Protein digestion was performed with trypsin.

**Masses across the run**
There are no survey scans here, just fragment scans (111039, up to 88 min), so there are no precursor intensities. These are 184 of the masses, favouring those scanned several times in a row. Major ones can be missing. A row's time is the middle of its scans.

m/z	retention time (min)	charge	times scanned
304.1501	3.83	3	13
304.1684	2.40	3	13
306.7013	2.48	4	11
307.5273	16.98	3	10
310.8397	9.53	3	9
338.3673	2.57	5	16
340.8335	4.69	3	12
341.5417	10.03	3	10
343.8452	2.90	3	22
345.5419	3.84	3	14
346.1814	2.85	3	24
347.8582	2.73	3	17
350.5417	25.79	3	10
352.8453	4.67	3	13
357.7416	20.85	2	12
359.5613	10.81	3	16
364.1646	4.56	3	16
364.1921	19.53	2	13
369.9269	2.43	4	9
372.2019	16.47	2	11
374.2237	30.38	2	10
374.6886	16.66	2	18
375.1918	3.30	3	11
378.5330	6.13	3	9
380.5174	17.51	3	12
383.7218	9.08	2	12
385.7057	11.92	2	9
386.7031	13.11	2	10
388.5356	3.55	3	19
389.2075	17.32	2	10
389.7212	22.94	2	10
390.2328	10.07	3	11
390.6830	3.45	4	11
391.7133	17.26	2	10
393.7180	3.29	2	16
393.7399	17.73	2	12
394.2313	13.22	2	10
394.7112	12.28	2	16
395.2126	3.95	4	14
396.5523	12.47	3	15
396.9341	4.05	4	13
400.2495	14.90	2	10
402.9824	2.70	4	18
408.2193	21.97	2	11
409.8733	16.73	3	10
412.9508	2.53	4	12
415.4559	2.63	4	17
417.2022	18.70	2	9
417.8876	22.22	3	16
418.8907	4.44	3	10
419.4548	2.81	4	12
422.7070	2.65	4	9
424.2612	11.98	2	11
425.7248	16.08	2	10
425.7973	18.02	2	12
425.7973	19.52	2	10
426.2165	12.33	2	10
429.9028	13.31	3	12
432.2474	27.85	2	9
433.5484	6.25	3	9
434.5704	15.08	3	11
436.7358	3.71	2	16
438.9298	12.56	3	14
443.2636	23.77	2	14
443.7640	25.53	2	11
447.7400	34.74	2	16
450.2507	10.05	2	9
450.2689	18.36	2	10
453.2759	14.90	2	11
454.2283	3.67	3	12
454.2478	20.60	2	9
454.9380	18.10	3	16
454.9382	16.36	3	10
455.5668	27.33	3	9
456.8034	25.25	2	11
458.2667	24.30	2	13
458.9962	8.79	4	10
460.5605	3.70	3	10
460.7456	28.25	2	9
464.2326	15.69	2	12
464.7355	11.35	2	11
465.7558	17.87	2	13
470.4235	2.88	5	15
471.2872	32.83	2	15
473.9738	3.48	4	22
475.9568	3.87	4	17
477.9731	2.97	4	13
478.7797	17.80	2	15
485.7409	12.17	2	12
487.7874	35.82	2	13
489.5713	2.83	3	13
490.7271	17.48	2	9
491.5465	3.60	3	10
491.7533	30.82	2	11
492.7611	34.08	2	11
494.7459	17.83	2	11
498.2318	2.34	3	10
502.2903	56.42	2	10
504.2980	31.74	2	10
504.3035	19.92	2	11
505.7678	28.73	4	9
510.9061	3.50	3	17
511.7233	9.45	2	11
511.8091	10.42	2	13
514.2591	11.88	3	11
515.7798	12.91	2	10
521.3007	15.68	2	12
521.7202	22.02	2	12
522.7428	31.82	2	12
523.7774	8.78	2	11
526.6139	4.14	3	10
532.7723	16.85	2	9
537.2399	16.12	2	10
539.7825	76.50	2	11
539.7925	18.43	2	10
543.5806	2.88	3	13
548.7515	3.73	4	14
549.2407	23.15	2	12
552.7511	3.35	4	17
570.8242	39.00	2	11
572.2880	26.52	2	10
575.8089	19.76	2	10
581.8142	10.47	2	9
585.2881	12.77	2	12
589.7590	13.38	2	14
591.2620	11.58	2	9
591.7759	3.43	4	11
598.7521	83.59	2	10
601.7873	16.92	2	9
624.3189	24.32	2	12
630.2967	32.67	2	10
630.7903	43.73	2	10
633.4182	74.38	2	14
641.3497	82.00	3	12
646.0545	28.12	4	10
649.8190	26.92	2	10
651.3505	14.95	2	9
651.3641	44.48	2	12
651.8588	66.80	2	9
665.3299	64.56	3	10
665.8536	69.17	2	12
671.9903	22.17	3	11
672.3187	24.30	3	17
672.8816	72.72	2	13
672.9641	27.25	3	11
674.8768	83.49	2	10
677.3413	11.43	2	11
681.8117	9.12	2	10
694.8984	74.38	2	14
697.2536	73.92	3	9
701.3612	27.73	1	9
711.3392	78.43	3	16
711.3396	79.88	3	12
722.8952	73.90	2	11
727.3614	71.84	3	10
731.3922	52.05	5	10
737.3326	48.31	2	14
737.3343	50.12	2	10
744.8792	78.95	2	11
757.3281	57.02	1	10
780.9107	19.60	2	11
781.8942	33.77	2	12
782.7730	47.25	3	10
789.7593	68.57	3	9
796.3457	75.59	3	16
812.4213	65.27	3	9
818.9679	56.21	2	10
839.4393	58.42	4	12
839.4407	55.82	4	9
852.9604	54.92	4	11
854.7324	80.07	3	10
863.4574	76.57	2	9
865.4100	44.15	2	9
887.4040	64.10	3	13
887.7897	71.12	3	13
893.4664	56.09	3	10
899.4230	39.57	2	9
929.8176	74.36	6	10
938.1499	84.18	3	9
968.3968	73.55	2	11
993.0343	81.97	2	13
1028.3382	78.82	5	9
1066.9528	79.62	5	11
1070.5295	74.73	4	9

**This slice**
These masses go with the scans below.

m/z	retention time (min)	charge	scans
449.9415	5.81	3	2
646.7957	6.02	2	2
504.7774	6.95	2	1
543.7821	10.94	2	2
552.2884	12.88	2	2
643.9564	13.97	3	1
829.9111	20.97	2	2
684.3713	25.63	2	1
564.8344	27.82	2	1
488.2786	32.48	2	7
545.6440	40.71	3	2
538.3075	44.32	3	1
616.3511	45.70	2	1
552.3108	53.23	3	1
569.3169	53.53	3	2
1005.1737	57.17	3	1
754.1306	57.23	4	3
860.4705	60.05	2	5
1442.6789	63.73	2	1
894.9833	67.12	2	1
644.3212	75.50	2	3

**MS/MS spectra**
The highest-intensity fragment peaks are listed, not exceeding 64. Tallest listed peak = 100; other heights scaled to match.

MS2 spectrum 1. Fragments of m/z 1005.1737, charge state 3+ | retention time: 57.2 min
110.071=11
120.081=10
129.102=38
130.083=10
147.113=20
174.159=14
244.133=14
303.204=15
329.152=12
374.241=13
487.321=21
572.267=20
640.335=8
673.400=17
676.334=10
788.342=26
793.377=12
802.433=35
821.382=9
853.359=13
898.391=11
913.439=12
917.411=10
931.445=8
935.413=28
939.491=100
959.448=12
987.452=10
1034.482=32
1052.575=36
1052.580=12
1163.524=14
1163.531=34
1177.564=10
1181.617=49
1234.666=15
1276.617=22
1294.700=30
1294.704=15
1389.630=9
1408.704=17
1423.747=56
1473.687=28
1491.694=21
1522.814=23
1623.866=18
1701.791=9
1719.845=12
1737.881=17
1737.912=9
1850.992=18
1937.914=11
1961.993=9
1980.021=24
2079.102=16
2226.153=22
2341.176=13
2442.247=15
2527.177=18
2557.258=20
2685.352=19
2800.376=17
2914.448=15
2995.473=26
Putative peptide: VNDKDTDFVELNTVELEIHEADIAGVK, probability 0.99
Matched peaks:
imm. H: 110.071
imm. F: 120.081
y1-H2O: 129.102
y1: 147.113
y3: 303.204
b3: 329.152
y4: 374.241
y5: 487.321
b5: 572.267
y7: 673.400
b7: 788.342
y8: 802.433
b8-H2O: 917.411
b8: 935.413
y9: 939.491
b9: 1034.482
y10: 1052.575
b10: 1163.524
y11: 1181.617
b11: 1276.617
y12: 1294.700
y13: 1423.747
b13-H2O: 1473.687
b13: 1491.694
y14: 1522.814
y15: 1623.866
b15-H2O: 1701.791
y16: 1737.912
y17: 1850.992
y18-H2O: 1961.993
y18: 1980.021
y19: 2079.102
y20: 2226.153
y21: 2341.176
y22: 2442.247
b22: 2527.177
y23: 2557.258
y24: 2685.352
y25: 2800.376
y26: 2914.448

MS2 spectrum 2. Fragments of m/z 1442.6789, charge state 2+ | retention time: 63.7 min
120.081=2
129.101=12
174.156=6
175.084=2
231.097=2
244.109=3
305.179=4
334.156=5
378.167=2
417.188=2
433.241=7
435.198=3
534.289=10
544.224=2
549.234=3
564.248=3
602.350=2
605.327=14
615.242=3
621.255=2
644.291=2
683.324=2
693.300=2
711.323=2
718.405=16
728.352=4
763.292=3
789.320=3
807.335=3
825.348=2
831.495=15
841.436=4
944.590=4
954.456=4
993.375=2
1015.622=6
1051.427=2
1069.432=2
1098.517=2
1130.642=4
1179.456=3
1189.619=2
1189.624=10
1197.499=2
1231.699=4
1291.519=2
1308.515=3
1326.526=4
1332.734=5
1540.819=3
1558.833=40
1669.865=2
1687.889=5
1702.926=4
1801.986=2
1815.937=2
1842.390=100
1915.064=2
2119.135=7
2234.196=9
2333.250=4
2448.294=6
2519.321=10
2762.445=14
Putative peptide: FWTEFNEDQEPETTDAIILATGASAK, probability 0.99
Matched peaks:
imm. F: 120.081
y1-H2O: 129.101
TE internal: 231.097
y3: 305.179
b2: 334.156
TEF internal: 378.167
b3-H2O: 417.188
y5: 433.241
b3: 435.198
y6: 534.289
PETTD internal: 544.224
b4: 564.248
y7: 605.327
a5: 683.324
b5-H2O: 693.300
b5: 711.323
y8: 718.405
b6-H2O: 807.335
b6: 825.348
y9: 831.495
y10: 944.590
y11: 1015.622
b8-H2O: 1051.427
b8: 1069.432
y12: 1130.642
b9-H2O: 1179.456
b9: 1197.499
y13: 1231.699
b10-H2O: 1308.515
b10: 1326.526
y14: 1332.734
y16-H2O: 1540.819
y16: 1558.833
y17-H2O: 1669.865
y17: 1687.889
y18: 1815.937

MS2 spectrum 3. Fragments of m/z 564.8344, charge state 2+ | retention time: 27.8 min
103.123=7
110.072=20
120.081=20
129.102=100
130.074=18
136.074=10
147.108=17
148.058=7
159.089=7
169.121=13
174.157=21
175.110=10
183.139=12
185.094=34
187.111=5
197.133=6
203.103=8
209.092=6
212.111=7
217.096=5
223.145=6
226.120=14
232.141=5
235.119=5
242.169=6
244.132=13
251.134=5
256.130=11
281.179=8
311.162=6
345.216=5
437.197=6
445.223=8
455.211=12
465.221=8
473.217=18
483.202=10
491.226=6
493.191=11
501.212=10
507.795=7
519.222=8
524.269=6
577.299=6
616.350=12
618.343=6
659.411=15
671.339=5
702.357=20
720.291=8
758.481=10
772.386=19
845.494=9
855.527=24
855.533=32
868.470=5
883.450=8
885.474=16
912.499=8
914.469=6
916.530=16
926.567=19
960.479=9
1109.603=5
Putative peptide: TTAPVNIATLK, probability 0.90
Matched peaks:
y1-H2O: 129.102
a2: 175.110
b2-H2O: 185.094
b2: 203.103
b3-H2O: 256.130
y6: 659.411
y7: 758.481
y8: 855.527
y9: 926.567

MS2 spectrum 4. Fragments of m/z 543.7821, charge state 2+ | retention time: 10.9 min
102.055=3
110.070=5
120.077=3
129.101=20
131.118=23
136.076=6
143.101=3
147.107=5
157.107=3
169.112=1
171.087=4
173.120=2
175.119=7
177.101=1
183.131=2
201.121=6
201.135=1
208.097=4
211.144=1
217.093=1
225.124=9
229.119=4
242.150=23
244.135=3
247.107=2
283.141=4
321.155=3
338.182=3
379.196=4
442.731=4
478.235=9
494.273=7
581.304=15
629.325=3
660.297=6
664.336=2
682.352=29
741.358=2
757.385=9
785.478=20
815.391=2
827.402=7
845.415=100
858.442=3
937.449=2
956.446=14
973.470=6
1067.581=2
Putative peptide: LQYTSGVYR, probability 0.99
Matched peaks:
imm. Y: 136.076
y1-H2O: 157.107
y1: 175.119
b2-NH3: 225.124
b2: 242.150
y2-NH3: 321.155
y2: 338.182
y8-H2O++: 478.235
y4: 494.273
y5: 581.304
y6-H2O: 664.336
y6: 682.352
y7-H2O: 827.402
y7: 845.415
y8-NH3: 956.446
y8: 973.470

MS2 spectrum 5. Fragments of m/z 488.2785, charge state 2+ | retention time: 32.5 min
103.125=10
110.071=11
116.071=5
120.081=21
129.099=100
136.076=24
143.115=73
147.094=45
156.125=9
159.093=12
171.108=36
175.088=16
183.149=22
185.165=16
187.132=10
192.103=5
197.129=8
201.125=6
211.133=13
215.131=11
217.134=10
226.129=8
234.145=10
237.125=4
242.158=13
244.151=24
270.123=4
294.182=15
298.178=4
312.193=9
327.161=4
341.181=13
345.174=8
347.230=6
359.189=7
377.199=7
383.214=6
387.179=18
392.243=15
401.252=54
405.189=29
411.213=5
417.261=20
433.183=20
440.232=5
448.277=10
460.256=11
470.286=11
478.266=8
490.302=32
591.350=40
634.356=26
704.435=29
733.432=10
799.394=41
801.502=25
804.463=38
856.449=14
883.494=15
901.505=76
Putative peptide: SSPLTPVFK, probability 0.90
Matched peaks:
imm. F: 120.081
y2: 294.182
y7-H2O++: 392.243
y7++: 401.252
y4: 490.302
y5: 591.350
y6: 704.435

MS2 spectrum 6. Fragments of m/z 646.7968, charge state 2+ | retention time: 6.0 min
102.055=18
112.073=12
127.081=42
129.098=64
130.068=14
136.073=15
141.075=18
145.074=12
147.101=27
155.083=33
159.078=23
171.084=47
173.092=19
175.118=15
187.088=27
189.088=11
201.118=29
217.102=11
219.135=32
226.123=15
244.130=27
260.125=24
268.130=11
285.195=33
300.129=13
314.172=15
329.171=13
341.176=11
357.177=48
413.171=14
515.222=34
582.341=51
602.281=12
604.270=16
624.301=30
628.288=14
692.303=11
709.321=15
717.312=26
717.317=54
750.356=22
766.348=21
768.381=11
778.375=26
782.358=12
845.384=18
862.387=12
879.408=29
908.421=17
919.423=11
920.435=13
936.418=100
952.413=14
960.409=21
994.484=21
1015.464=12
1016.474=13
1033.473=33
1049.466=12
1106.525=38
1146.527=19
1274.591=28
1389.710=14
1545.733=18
Putative peptide: unassigned

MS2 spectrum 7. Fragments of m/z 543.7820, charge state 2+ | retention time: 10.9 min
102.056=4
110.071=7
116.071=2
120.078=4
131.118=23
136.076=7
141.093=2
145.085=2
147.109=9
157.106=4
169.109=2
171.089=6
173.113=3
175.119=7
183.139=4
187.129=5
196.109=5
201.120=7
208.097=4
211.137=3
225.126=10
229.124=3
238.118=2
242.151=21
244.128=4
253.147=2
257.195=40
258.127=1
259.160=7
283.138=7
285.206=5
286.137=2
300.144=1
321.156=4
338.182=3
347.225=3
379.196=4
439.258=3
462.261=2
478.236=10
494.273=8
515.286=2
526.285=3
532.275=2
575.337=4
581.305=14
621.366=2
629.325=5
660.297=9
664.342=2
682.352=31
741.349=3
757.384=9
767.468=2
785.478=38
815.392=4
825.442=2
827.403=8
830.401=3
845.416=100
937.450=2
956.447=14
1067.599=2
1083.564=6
The same precursor as scan 4 and at about the same time. The peaks in common include scan 4's b2, y1, y2, y4, y5, y6 and y7.
Putative peptide: LQYTSGVYR, probability 0.99
Matched peaks:
imm. Y: 136.076
y1: 175.119
b2-NH3: 225.126
b2: 242.151
SGV internal: 244.128
y2-NH3: 321.156
y2: 338.182
y8-H2O++: 478.236
y4: 494.273
y5: 581.305
y6-H2O: 664.342
y6: 682.352
y7-H2O: 827.403
y7: 845.416
y8-NH3: 956.447

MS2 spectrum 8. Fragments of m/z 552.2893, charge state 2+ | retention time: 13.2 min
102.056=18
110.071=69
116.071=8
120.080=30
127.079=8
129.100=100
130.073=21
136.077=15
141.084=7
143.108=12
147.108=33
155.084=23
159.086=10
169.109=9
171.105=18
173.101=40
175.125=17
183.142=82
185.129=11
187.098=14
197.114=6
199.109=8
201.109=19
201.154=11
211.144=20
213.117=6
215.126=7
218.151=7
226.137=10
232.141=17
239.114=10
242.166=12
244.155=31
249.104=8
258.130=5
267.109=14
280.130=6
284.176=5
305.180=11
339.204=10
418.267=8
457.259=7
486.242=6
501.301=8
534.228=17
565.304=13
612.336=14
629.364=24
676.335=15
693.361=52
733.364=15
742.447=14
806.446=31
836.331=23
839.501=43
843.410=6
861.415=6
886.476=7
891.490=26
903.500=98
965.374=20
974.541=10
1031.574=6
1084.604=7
Putative peptide: EAPIQM(ox)LSAK, probability 0.99
Matched peaks:
a1: 102.056
y2: 218.151
b3-H2O: 280.130
y3: 305.180
PIQ internal: 339.204
y4: 418.267
PIQM(ox) internal: 486.242
y5-CH4SO: 501.301
y5: 565.304
y6-CH4SO: 629.364
y6-NH3: 676.335
y6: 693.361
y7-CH4SO: 742.447
y7: 806.446
y8-CH4SO: 839.501
y8-NH3: 886.476
y8: 903.500
y9: 974.541

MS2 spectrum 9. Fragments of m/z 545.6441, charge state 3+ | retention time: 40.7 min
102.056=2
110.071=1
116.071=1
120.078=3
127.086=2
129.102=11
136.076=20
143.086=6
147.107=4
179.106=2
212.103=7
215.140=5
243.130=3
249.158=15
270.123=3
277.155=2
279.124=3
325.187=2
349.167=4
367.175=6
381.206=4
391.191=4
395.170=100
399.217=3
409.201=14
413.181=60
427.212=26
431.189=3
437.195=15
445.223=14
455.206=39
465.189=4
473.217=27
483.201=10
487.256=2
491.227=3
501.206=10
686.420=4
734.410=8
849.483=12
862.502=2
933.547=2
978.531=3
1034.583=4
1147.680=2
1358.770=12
Putative peptide: YIPNLTAKPFEITK, probability 0.80 / YIPNLTAKPFELTK, probability 0.05
Matched peaks for the leading candidate:
imm. E: 102.056
y2-NH3++: 116.071
imm. F: 120.078
y1-H2O: 129.102
imm. Y: 136.076
a2: 249.158
b2: 277.155
y6: 734.410
y7: 862.502
y8: 933.547
y9: 1034.583
y10: 1147.680
y12: 1358.770

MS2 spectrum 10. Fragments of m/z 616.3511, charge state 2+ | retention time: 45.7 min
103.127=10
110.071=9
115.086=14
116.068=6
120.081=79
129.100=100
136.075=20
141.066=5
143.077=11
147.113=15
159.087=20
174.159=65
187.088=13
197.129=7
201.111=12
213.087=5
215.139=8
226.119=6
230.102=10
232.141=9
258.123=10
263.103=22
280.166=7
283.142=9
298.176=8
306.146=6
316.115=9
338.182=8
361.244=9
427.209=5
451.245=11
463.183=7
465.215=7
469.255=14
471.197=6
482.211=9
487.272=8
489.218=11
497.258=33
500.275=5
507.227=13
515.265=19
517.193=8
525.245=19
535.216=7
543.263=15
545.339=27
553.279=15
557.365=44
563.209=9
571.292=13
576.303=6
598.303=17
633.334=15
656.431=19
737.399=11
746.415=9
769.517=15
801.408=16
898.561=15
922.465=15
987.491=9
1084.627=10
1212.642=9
Putative peptide: FN(deam)AEIVPVTIK, probability 0.99
Matched peaks:
imm. F: 120.081
y1: 147.113
b2: 263.103
PVT-H2O internal: 280.166
PVT internal: 298.176
a3: 306.146
N(deam)AE internal: 316.115
y3: 361.244
b4: 463.183
y5: 557.365
y6: 656.431
y7: 769.517
y8: 898.561
y10: 1084.627

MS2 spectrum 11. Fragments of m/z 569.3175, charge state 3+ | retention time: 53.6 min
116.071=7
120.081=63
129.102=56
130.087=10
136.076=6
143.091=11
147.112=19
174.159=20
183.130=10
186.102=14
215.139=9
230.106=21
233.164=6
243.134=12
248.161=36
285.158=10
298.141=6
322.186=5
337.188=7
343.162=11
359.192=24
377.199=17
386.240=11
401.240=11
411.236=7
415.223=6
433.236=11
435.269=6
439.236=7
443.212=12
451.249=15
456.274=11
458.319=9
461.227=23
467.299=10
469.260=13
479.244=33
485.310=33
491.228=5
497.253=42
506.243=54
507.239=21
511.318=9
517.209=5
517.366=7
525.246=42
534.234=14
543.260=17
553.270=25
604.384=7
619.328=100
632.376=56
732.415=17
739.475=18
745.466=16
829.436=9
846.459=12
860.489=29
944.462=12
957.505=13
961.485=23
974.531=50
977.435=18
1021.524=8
Putative peptide: KGTVVFLDNILEETK, probability 0.99
Matched peaks:
y2-NH3++: 116.071
imm. F: 120.081
y1-H2O: 129.102
y1-NH3: 130.087
y1: 147.112
LE-CO internal: 215.139
LE internal: 243.134
y2: 248.161
LDN internal: 343.162
y3-H2O: 359.192
y3: 377.199
b4: 386.240
y7-NH3++: 415.223
b5-H2O: 467.299
b5: 485.310
y4: 506.243
a6: 604.384
y5: 619.328
b6: 632.376
y6: 732.415
b7: 745.466
y7-NH3: 829.436
y7: 846.459
b8: 860.489
y8-NH3: 944.462
b9-NH3: 957.505
y8: 961.485
b9: 974.531

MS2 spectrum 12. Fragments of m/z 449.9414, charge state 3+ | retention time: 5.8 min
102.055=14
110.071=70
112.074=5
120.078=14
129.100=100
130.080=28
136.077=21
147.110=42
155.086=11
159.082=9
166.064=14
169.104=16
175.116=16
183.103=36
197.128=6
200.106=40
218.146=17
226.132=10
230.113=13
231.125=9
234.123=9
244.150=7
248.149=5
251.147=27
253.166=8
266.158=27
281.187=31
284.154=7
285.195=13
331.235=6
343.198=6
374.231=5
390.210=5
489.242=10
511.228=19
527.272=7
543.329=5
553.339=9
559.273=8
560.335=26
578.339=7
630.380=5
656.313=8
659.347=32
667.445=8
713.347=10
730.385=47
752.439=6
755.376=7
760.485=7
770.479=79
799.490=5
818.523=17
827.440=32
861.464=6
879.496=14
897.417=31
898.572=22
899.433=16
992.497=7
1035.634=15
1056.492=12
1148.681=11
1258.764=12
Putative peptide: AQIHKPITQIAK, probability 0.99
Matched peaks:
imm. H: 110.071
y1: 147.110
b2: 200.106
y2: 218.146
a3: 285.195
y3: 331.235
ITQ internal: 343.198
PITQI internal: 553.339
y5: 560.335
b5: 578.339
y11-NH3++: 630.380
y7: 770.479
y8: 898.572
y9: 1035.634
y11-H2O: 1258.764

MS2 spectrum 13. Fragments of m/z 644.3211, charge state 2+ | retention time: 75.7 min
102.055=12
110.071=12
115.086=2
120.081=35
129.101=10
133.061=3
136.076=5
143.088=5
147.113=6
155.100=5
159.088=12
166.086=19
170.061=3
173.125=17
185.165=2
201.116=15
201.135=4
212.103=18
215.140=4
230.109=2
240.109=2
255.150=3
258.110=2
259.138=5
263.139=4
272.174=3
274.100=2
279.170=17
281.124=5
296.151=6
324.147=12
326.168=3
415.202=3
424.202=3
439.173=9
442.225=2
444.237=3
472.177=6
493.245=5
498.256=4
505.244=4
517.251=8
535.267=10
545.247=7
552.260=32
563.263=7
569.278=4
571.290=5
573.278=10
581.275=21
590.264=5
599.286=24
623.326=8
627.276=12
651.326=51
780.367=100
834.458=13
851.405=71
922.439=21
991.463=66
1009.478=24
Putative peptide: HWDLVEAASLF, probability 0.99
Matched peaks:
imm. E: 102.055
imm. H: 110.071
imm. F: 120.081
y1: 166.086
y2: 279.170
a2: 296.151
b2: 324.147
b5++: 326.168
b3: 439.173
b9++: 505.244
b4: 552.260
a5: 623.326
b5: 651.326
b6: 780.367
b7: 851.405
b8: 922.439
b9-H2O: 991.463
b9: 1009.478

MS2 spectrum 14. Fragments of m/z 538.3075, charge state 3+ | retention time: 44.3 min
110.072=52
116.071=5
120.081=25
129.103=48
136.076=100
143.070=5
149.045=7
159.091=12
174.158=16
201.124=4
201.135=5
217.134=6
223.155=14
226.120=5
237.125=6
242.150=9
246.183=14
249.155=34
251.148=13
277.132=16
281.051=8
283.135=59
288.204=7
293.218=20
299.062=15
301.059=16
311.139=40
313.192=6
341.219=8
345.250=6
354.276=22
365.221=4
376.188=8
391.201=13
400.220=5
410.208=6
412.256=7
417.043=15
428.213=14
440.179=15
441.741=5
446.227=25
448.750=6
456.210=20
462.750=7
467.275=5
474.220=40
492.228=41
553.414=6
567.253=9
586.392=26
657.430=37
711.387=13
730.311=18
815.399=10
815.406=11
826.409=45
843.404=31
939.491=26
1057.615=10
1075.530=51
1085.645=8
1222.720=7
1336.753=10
Putative peptide: YLGGHSDLLAGALVVK, probability 0.99
Matched peaks:
imm. H: 110.072
y1-H2O: 129.103
imm. Y: 136.076
LAG internal: 242.150
y2: 246.183
a2: 249.155
GALV internal: 341.219
y3: 345.250
b4: 391.201
y6: 586.392
y7: 657.430
b7: 730.311
a8: 815.406
b8: 843.404
y11: 1085.645
y12: 1222.720
y14: 1336.753

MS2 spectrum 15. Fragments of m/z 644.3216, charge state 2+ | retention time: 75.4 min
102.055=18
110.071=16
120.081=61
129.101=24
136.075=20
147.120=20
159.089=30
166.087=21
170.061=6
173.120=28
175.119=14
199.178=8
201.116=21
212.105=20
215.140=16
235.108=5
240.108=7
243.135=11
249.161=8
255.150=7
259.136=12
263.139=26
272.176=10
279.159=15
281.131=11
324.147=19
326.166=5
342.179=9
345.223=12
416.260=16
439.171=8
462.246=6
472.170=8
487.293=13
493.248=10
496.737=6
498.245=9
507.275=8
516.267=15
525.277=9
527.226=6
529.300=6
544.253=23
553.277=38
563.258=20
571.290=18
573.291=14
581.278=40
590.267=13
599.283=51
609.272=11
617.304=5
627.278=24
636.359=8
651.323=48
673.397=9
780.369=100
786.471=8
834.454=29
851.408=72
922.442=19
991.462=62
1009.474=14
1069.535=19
Same precursor as scan 13 and at about the same time. Recurring here: that scan's b3, b5, b5++, b6, b7, b8, b9 and y1.
Putative peptide: HWDLVEAASLF, probability 0.99
Matched peaks:
imm. E: 102.055
imm. H: 110.071
imm. F: 120.081
y1: 166.087
b2: 324.147
b5++: 326.166
b3: 439.171
b5: 651.323
b6: 780.369
b7: 851.408
b8: 922.442
b9-H2O: 991.462
b9: 1009.474

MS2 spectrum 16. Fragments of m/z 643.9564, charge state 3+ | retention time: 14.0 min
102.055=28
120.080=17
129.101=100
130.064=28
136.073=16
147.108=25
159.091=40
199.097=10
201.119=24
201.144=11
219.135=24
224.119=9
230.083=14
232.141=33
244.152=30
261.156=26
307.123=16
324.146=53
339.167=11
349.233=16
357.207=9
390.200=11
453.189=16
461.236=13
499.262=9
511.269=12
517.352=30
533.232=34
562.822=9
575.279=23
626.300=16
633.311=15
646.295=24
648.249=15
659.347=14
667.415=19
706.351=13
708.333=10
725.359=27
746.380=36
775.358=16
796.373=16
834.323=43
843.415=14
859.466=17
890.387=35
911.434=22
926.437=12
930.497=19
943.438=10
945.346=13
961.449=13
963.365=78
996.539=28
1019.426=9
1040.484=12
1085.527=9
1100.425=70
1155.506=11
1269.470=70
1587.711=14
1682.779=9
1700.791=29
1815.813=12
Putative peptide: NDIRPEWEDEANAEGGK, probability 0.99
Matched peaks:
imm. E: 102.055
imm. W: 159.091
y3: 261.156
y4: 390.200
y5: 461.236
b4: 499.262
y6: 575.279
b6-NH3: 708.333
b6: 725.359
y8: 775.358
y9: 890.387
b7: 911.434
y10: 1019.426
b8: 1040.484
b9: 1155.506
y14: 1587.711
y15-H2O: 1682.779
y15: 1700.791
y16: 1815.813

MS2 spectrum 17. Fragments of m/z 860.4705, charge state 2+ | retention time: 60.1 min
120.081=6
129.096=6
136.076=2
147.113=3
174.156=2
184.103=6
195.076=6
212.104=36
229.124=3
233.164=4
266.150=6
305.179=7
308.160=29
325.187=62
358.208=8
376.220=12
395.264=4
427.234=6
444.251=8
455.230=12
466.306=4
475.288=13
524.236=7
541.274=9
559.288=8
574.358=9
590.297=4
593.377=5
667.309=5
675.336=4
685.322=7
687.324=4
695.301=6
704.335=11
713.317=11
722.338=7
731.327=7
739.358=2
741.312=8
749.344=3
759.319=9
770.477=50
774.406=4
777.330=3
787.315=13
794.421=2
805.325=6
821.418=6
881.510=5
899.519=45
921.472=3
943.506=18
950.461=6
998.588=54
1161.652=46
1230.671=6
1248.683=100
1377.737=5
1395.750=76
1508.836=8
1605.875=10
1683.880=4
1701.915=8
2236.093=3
Putative peptide: NPLFSYVEPVVVASAK, probability 0.99
Matched peaks:
imm. F: 120.081
imm. Y: 136.076
y1: 147.113
b2-NH3: 195.076
b2: 212.104
y3: 305.179
b3-NH3: 308.160
b3: 325.187
y4-H2O: 358.208
y4: 376.220
PVVV internal: 395.264
b4-NH3: 455.230
y5: 475.288
b5-H2O: 541.274
b5: 559.288
y6: 574.358
b6-H2O: 704.335
y8: 770.477
b7: 821.418
y9-H2O: 881.510
y9: 899.519
b8: 950.461
y10: 998.588
y11: 1161.652
y12-H2O: 1230.671
y12: 1248.683
y13-H2O: 1377.737
y13: 1395.750
y14: 1508.836
y15: 1605.875

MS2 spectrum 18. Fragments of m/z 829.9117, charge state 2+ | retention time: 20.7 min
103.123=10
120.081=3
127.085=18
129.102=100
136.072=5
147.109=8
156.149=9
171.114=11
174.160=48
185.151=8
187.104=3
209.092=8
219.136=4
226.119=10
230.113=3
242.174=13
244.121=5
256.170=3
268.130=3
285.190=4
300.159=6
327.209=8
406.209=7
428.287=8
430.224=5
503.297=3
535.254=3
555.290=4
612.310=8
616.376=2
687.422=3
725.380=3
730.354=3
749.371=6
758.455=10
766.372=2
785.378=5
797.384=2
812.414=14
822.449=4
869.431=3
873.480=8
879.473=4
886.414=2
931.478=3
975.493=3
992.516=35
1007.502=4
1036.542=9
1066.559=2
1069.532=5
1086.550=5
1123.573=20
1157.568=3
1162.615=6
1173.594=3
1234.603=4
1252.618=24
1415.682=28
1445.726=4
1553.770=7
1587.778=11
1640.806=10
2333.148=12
Putative peptide: NKYESYDAALSLQR picked at isotope +1, probability 0.99
Matched peaks:
b2-NH3: 226.119
b3: 406.209
y4: 503.297
b4: 535.254
y5: 616.376
y6: 687.422
y7: 758.455
y8: 873.480
y9: 1036.542
y10: 1123.573
y11-H2O: 1234.603
y11: 1252.618
y12: 1415.682

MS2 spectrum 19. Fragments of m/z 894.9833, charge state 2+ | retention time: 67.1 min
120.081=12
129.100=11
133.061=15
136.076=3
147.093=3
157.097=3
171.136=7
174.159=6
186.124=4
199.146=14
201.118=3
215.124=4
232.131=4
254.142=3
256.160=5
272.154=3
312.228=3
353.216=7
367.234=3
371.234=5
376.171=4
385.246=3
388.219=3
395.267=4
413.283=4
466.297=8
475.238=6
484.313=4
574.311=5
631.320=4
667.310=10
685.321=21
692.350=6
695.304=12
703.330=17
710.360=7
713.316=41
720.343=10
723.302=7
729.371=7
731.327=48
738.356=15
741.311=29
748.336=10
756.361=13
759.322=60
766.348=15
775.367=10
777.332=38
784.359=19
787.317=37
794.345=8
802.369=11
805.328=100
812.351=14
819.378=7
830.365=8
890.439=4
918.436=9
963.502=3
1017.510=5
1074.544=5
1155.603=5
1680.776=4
Putative peptide: VVITAPSSTAPMFVVGVN, probability 0.85
Matched peaks:
imm. F: 120.081
y1: 133.061
b2: 199.146
y2: 232.131
b3: 312.228
y4: 388.219
b4-H2O: 395.267
b4: 413.283
b5-H2O: 466.297
b5: 484.313
y10-NH3: 1017.510
b12: 1155.603

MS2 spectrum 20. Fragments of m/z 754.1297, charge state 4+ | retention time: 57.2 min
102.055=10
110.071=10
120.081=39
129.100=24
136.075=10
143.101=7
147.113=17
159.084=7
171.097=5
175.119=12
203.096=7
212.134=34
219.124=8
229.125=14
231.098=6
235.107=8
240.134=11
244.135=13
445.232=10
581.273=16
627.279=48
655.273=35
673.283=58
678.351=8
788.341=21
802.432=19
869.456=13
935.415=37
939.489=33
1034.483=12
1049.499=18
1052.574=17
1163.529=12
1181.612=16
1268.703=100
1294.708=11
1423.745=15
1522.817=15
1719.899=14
The same neutral mass as scan 1, in a different charge state and at about the same time. Recurring here: scan 1's y1, y8, y9, y10, y11, y12, y13 and y14.
Putative peptide: VNDKDTDFVELNTVELEIHEADIAGVK, probability 0.99
Matched peaks:
imm. E: 102.055
imm. H: 110.071
imm. F: 120.081
y1: 147.113
b4++: 229.125
b7: 788.341
y8: 802.432
y16++: 869.456
b8: 935.415
y9: 939.489
b9: 1034.483
y10: 1052.574
b10: 1163.529
y11: 1181.612
y12: 1294.708
y13: 1423.745
y14: 1522.817
y16-H2O: 1719.899

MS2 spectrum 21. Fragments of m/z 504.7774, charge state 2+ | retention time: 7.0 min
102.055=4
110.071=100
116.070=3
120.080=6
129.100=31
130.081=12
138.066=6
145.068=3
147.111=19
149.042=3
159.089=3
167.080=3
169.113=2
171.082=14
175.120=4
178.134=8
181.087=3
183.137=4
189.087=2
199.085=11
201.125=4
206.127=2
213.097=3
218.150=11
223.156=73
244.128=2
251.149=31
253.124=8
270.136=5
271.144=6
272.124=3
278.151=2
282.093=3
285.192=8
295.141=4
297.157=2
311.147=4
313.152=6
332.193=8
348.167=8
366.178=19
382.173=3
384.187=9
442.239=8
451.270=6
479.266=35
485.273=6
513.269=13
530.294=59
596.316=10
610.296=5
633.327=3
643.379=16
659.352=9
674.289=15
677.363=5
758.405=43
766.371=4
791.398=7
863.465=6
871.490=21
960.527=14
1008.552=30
Putative peptide: HIDIPTNAK, probability 0.99
Matched peaks:
imm. H: 110.071
y1: 147.111
y2-NH3: 201.125
y2: 218.150
a2: 223.156
b2: 251.149
PTN-H2O internal: 295.141
PTN internal: 313.152
y3: 332.193
b3-H2O: 348.167
b3: 366.178
PTNA internal: 384.187
a4: 451.270
b4: 479.266
y5-NH3: 513.269
y5: 530.294
y6: 643.379
b6-H2O: 659.352
b6: 677.363
y7: 758.405
b7: 791.398
y8: 871.490
p: 1008.552

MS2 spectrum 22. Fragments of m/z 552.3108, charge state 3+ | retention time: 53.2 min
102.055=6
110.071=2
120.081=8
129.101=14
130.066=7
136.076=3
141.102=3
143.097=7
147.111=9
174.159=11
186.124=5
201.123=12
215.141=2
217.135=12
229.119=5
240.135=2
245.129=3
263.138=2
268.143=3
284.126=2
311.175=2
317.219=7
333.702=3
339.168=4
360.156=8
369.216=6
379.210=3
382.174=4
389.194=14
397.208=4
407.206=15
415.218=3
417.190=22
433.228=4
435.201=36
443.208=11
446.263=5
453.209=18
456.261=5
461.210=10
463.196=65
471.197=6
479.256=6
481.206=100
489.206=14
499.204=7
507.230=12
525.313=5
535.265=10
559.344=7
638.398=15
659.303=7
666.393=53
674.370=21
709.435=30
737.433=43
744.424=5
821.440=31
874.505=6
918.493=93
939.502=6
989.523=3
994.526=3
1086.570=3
Putative peptide: RPGLELAPFDLEGIK, probability 0.99
Matched peaks:
imm. E: 102.055
imm. F: 120.081
y1-H2O: 129.101
y1: 147.111
y3: 317.219
b6++: 333.702
PFD internal: 360.156
b7++: 369.216
PGLE internal: 397.208
y4: 446.263
y5: 559.344
a6: 638.398
PFDLEG internal: 659.303
b6: 666.393
y6: 674.370
a7: 709.435
b7: 737.433
y7: 821.440
y8: 918.493
y9: 989.523

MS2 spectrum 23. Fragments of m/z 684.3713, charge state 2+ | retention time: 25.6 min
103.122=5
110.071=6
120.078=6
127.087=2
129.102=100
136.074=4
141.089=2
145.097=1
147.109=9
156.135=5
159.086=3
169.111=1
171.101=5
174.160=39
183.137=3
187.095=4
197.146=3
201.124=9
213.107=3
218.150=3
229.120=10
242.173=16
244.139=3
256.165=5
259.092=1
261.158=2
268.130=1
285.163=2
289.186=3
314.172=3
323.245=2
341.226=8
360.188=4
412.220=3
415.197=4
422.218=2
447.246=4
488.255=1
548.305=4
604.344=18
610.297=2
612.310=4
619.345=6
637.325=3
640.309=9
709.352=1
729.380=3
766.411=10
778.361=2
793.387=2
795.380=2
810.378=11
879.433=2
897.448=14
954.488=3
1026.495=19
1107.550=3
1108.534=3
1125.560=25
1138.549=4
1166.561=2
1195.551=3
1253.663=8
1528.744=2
Putative peptide: LKVEMFATSAAAK picked at isotope +1, probability 0.99
Matched peaks:
imm. F: 120.078
y1-H2O: 129.102
y2-NH3: 201.124
y2: 218.150
y3: 289.186
b3-H2O: 323.245
KVEM internal: 488.255
y6: 548.305
y7: 619.345
y8: 766.411
y9-H2O: 879.433
y9: 897.448
y10: 1026.495
y11-H2O: 1107.550
y11-NH3: 1108.534
y11: 1125.560
y12: 1253.663

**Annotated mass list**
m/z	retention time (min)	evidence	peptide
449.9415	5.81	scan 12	AQIHKPITQIAK
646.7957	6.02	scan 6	not assigned
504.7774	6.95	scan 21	HIDIPTNAK
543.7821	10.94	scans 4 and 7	LQYTSGVYR
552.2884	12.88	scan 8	EAPIQM(ox)LSAK
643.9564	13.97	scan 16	NDIRPEWEDEANAEGGK
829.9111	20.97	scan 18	NKYESYDAALSLQR picked at isotope +1
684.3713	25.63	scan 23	LKVEMFATSAAAK picked at isotope +1
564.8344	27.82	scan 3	TTAPVNIATLK
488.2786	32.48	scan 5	SSPLTPVFK
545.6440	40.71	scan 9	YIPNLTAKPFEITK (I or L uncertain)
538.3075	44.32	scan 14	YLGGHSDLLAGALVVK
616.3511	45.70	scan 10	FN(deam)AEIVPVTIK
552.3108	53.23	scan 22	RPGLELAPFDLEGIK
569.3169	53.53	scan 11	KGTVVFLDNILEETK
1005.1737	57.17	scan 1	VNDKDTDFVELNTVELEIHEADIAGVK
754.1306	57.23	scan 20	VNDKDTDFVELNTVELEIHEADIAGVK
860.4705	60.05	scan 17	NPLFSYVEPVVVASAK
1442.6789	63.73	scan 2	FWTEFNEDQEPETTDAIILATGASAK
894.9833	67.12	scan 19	VVITAPSSTAPMFVVGVN
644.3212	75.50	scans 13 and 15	HWDLVEAASLF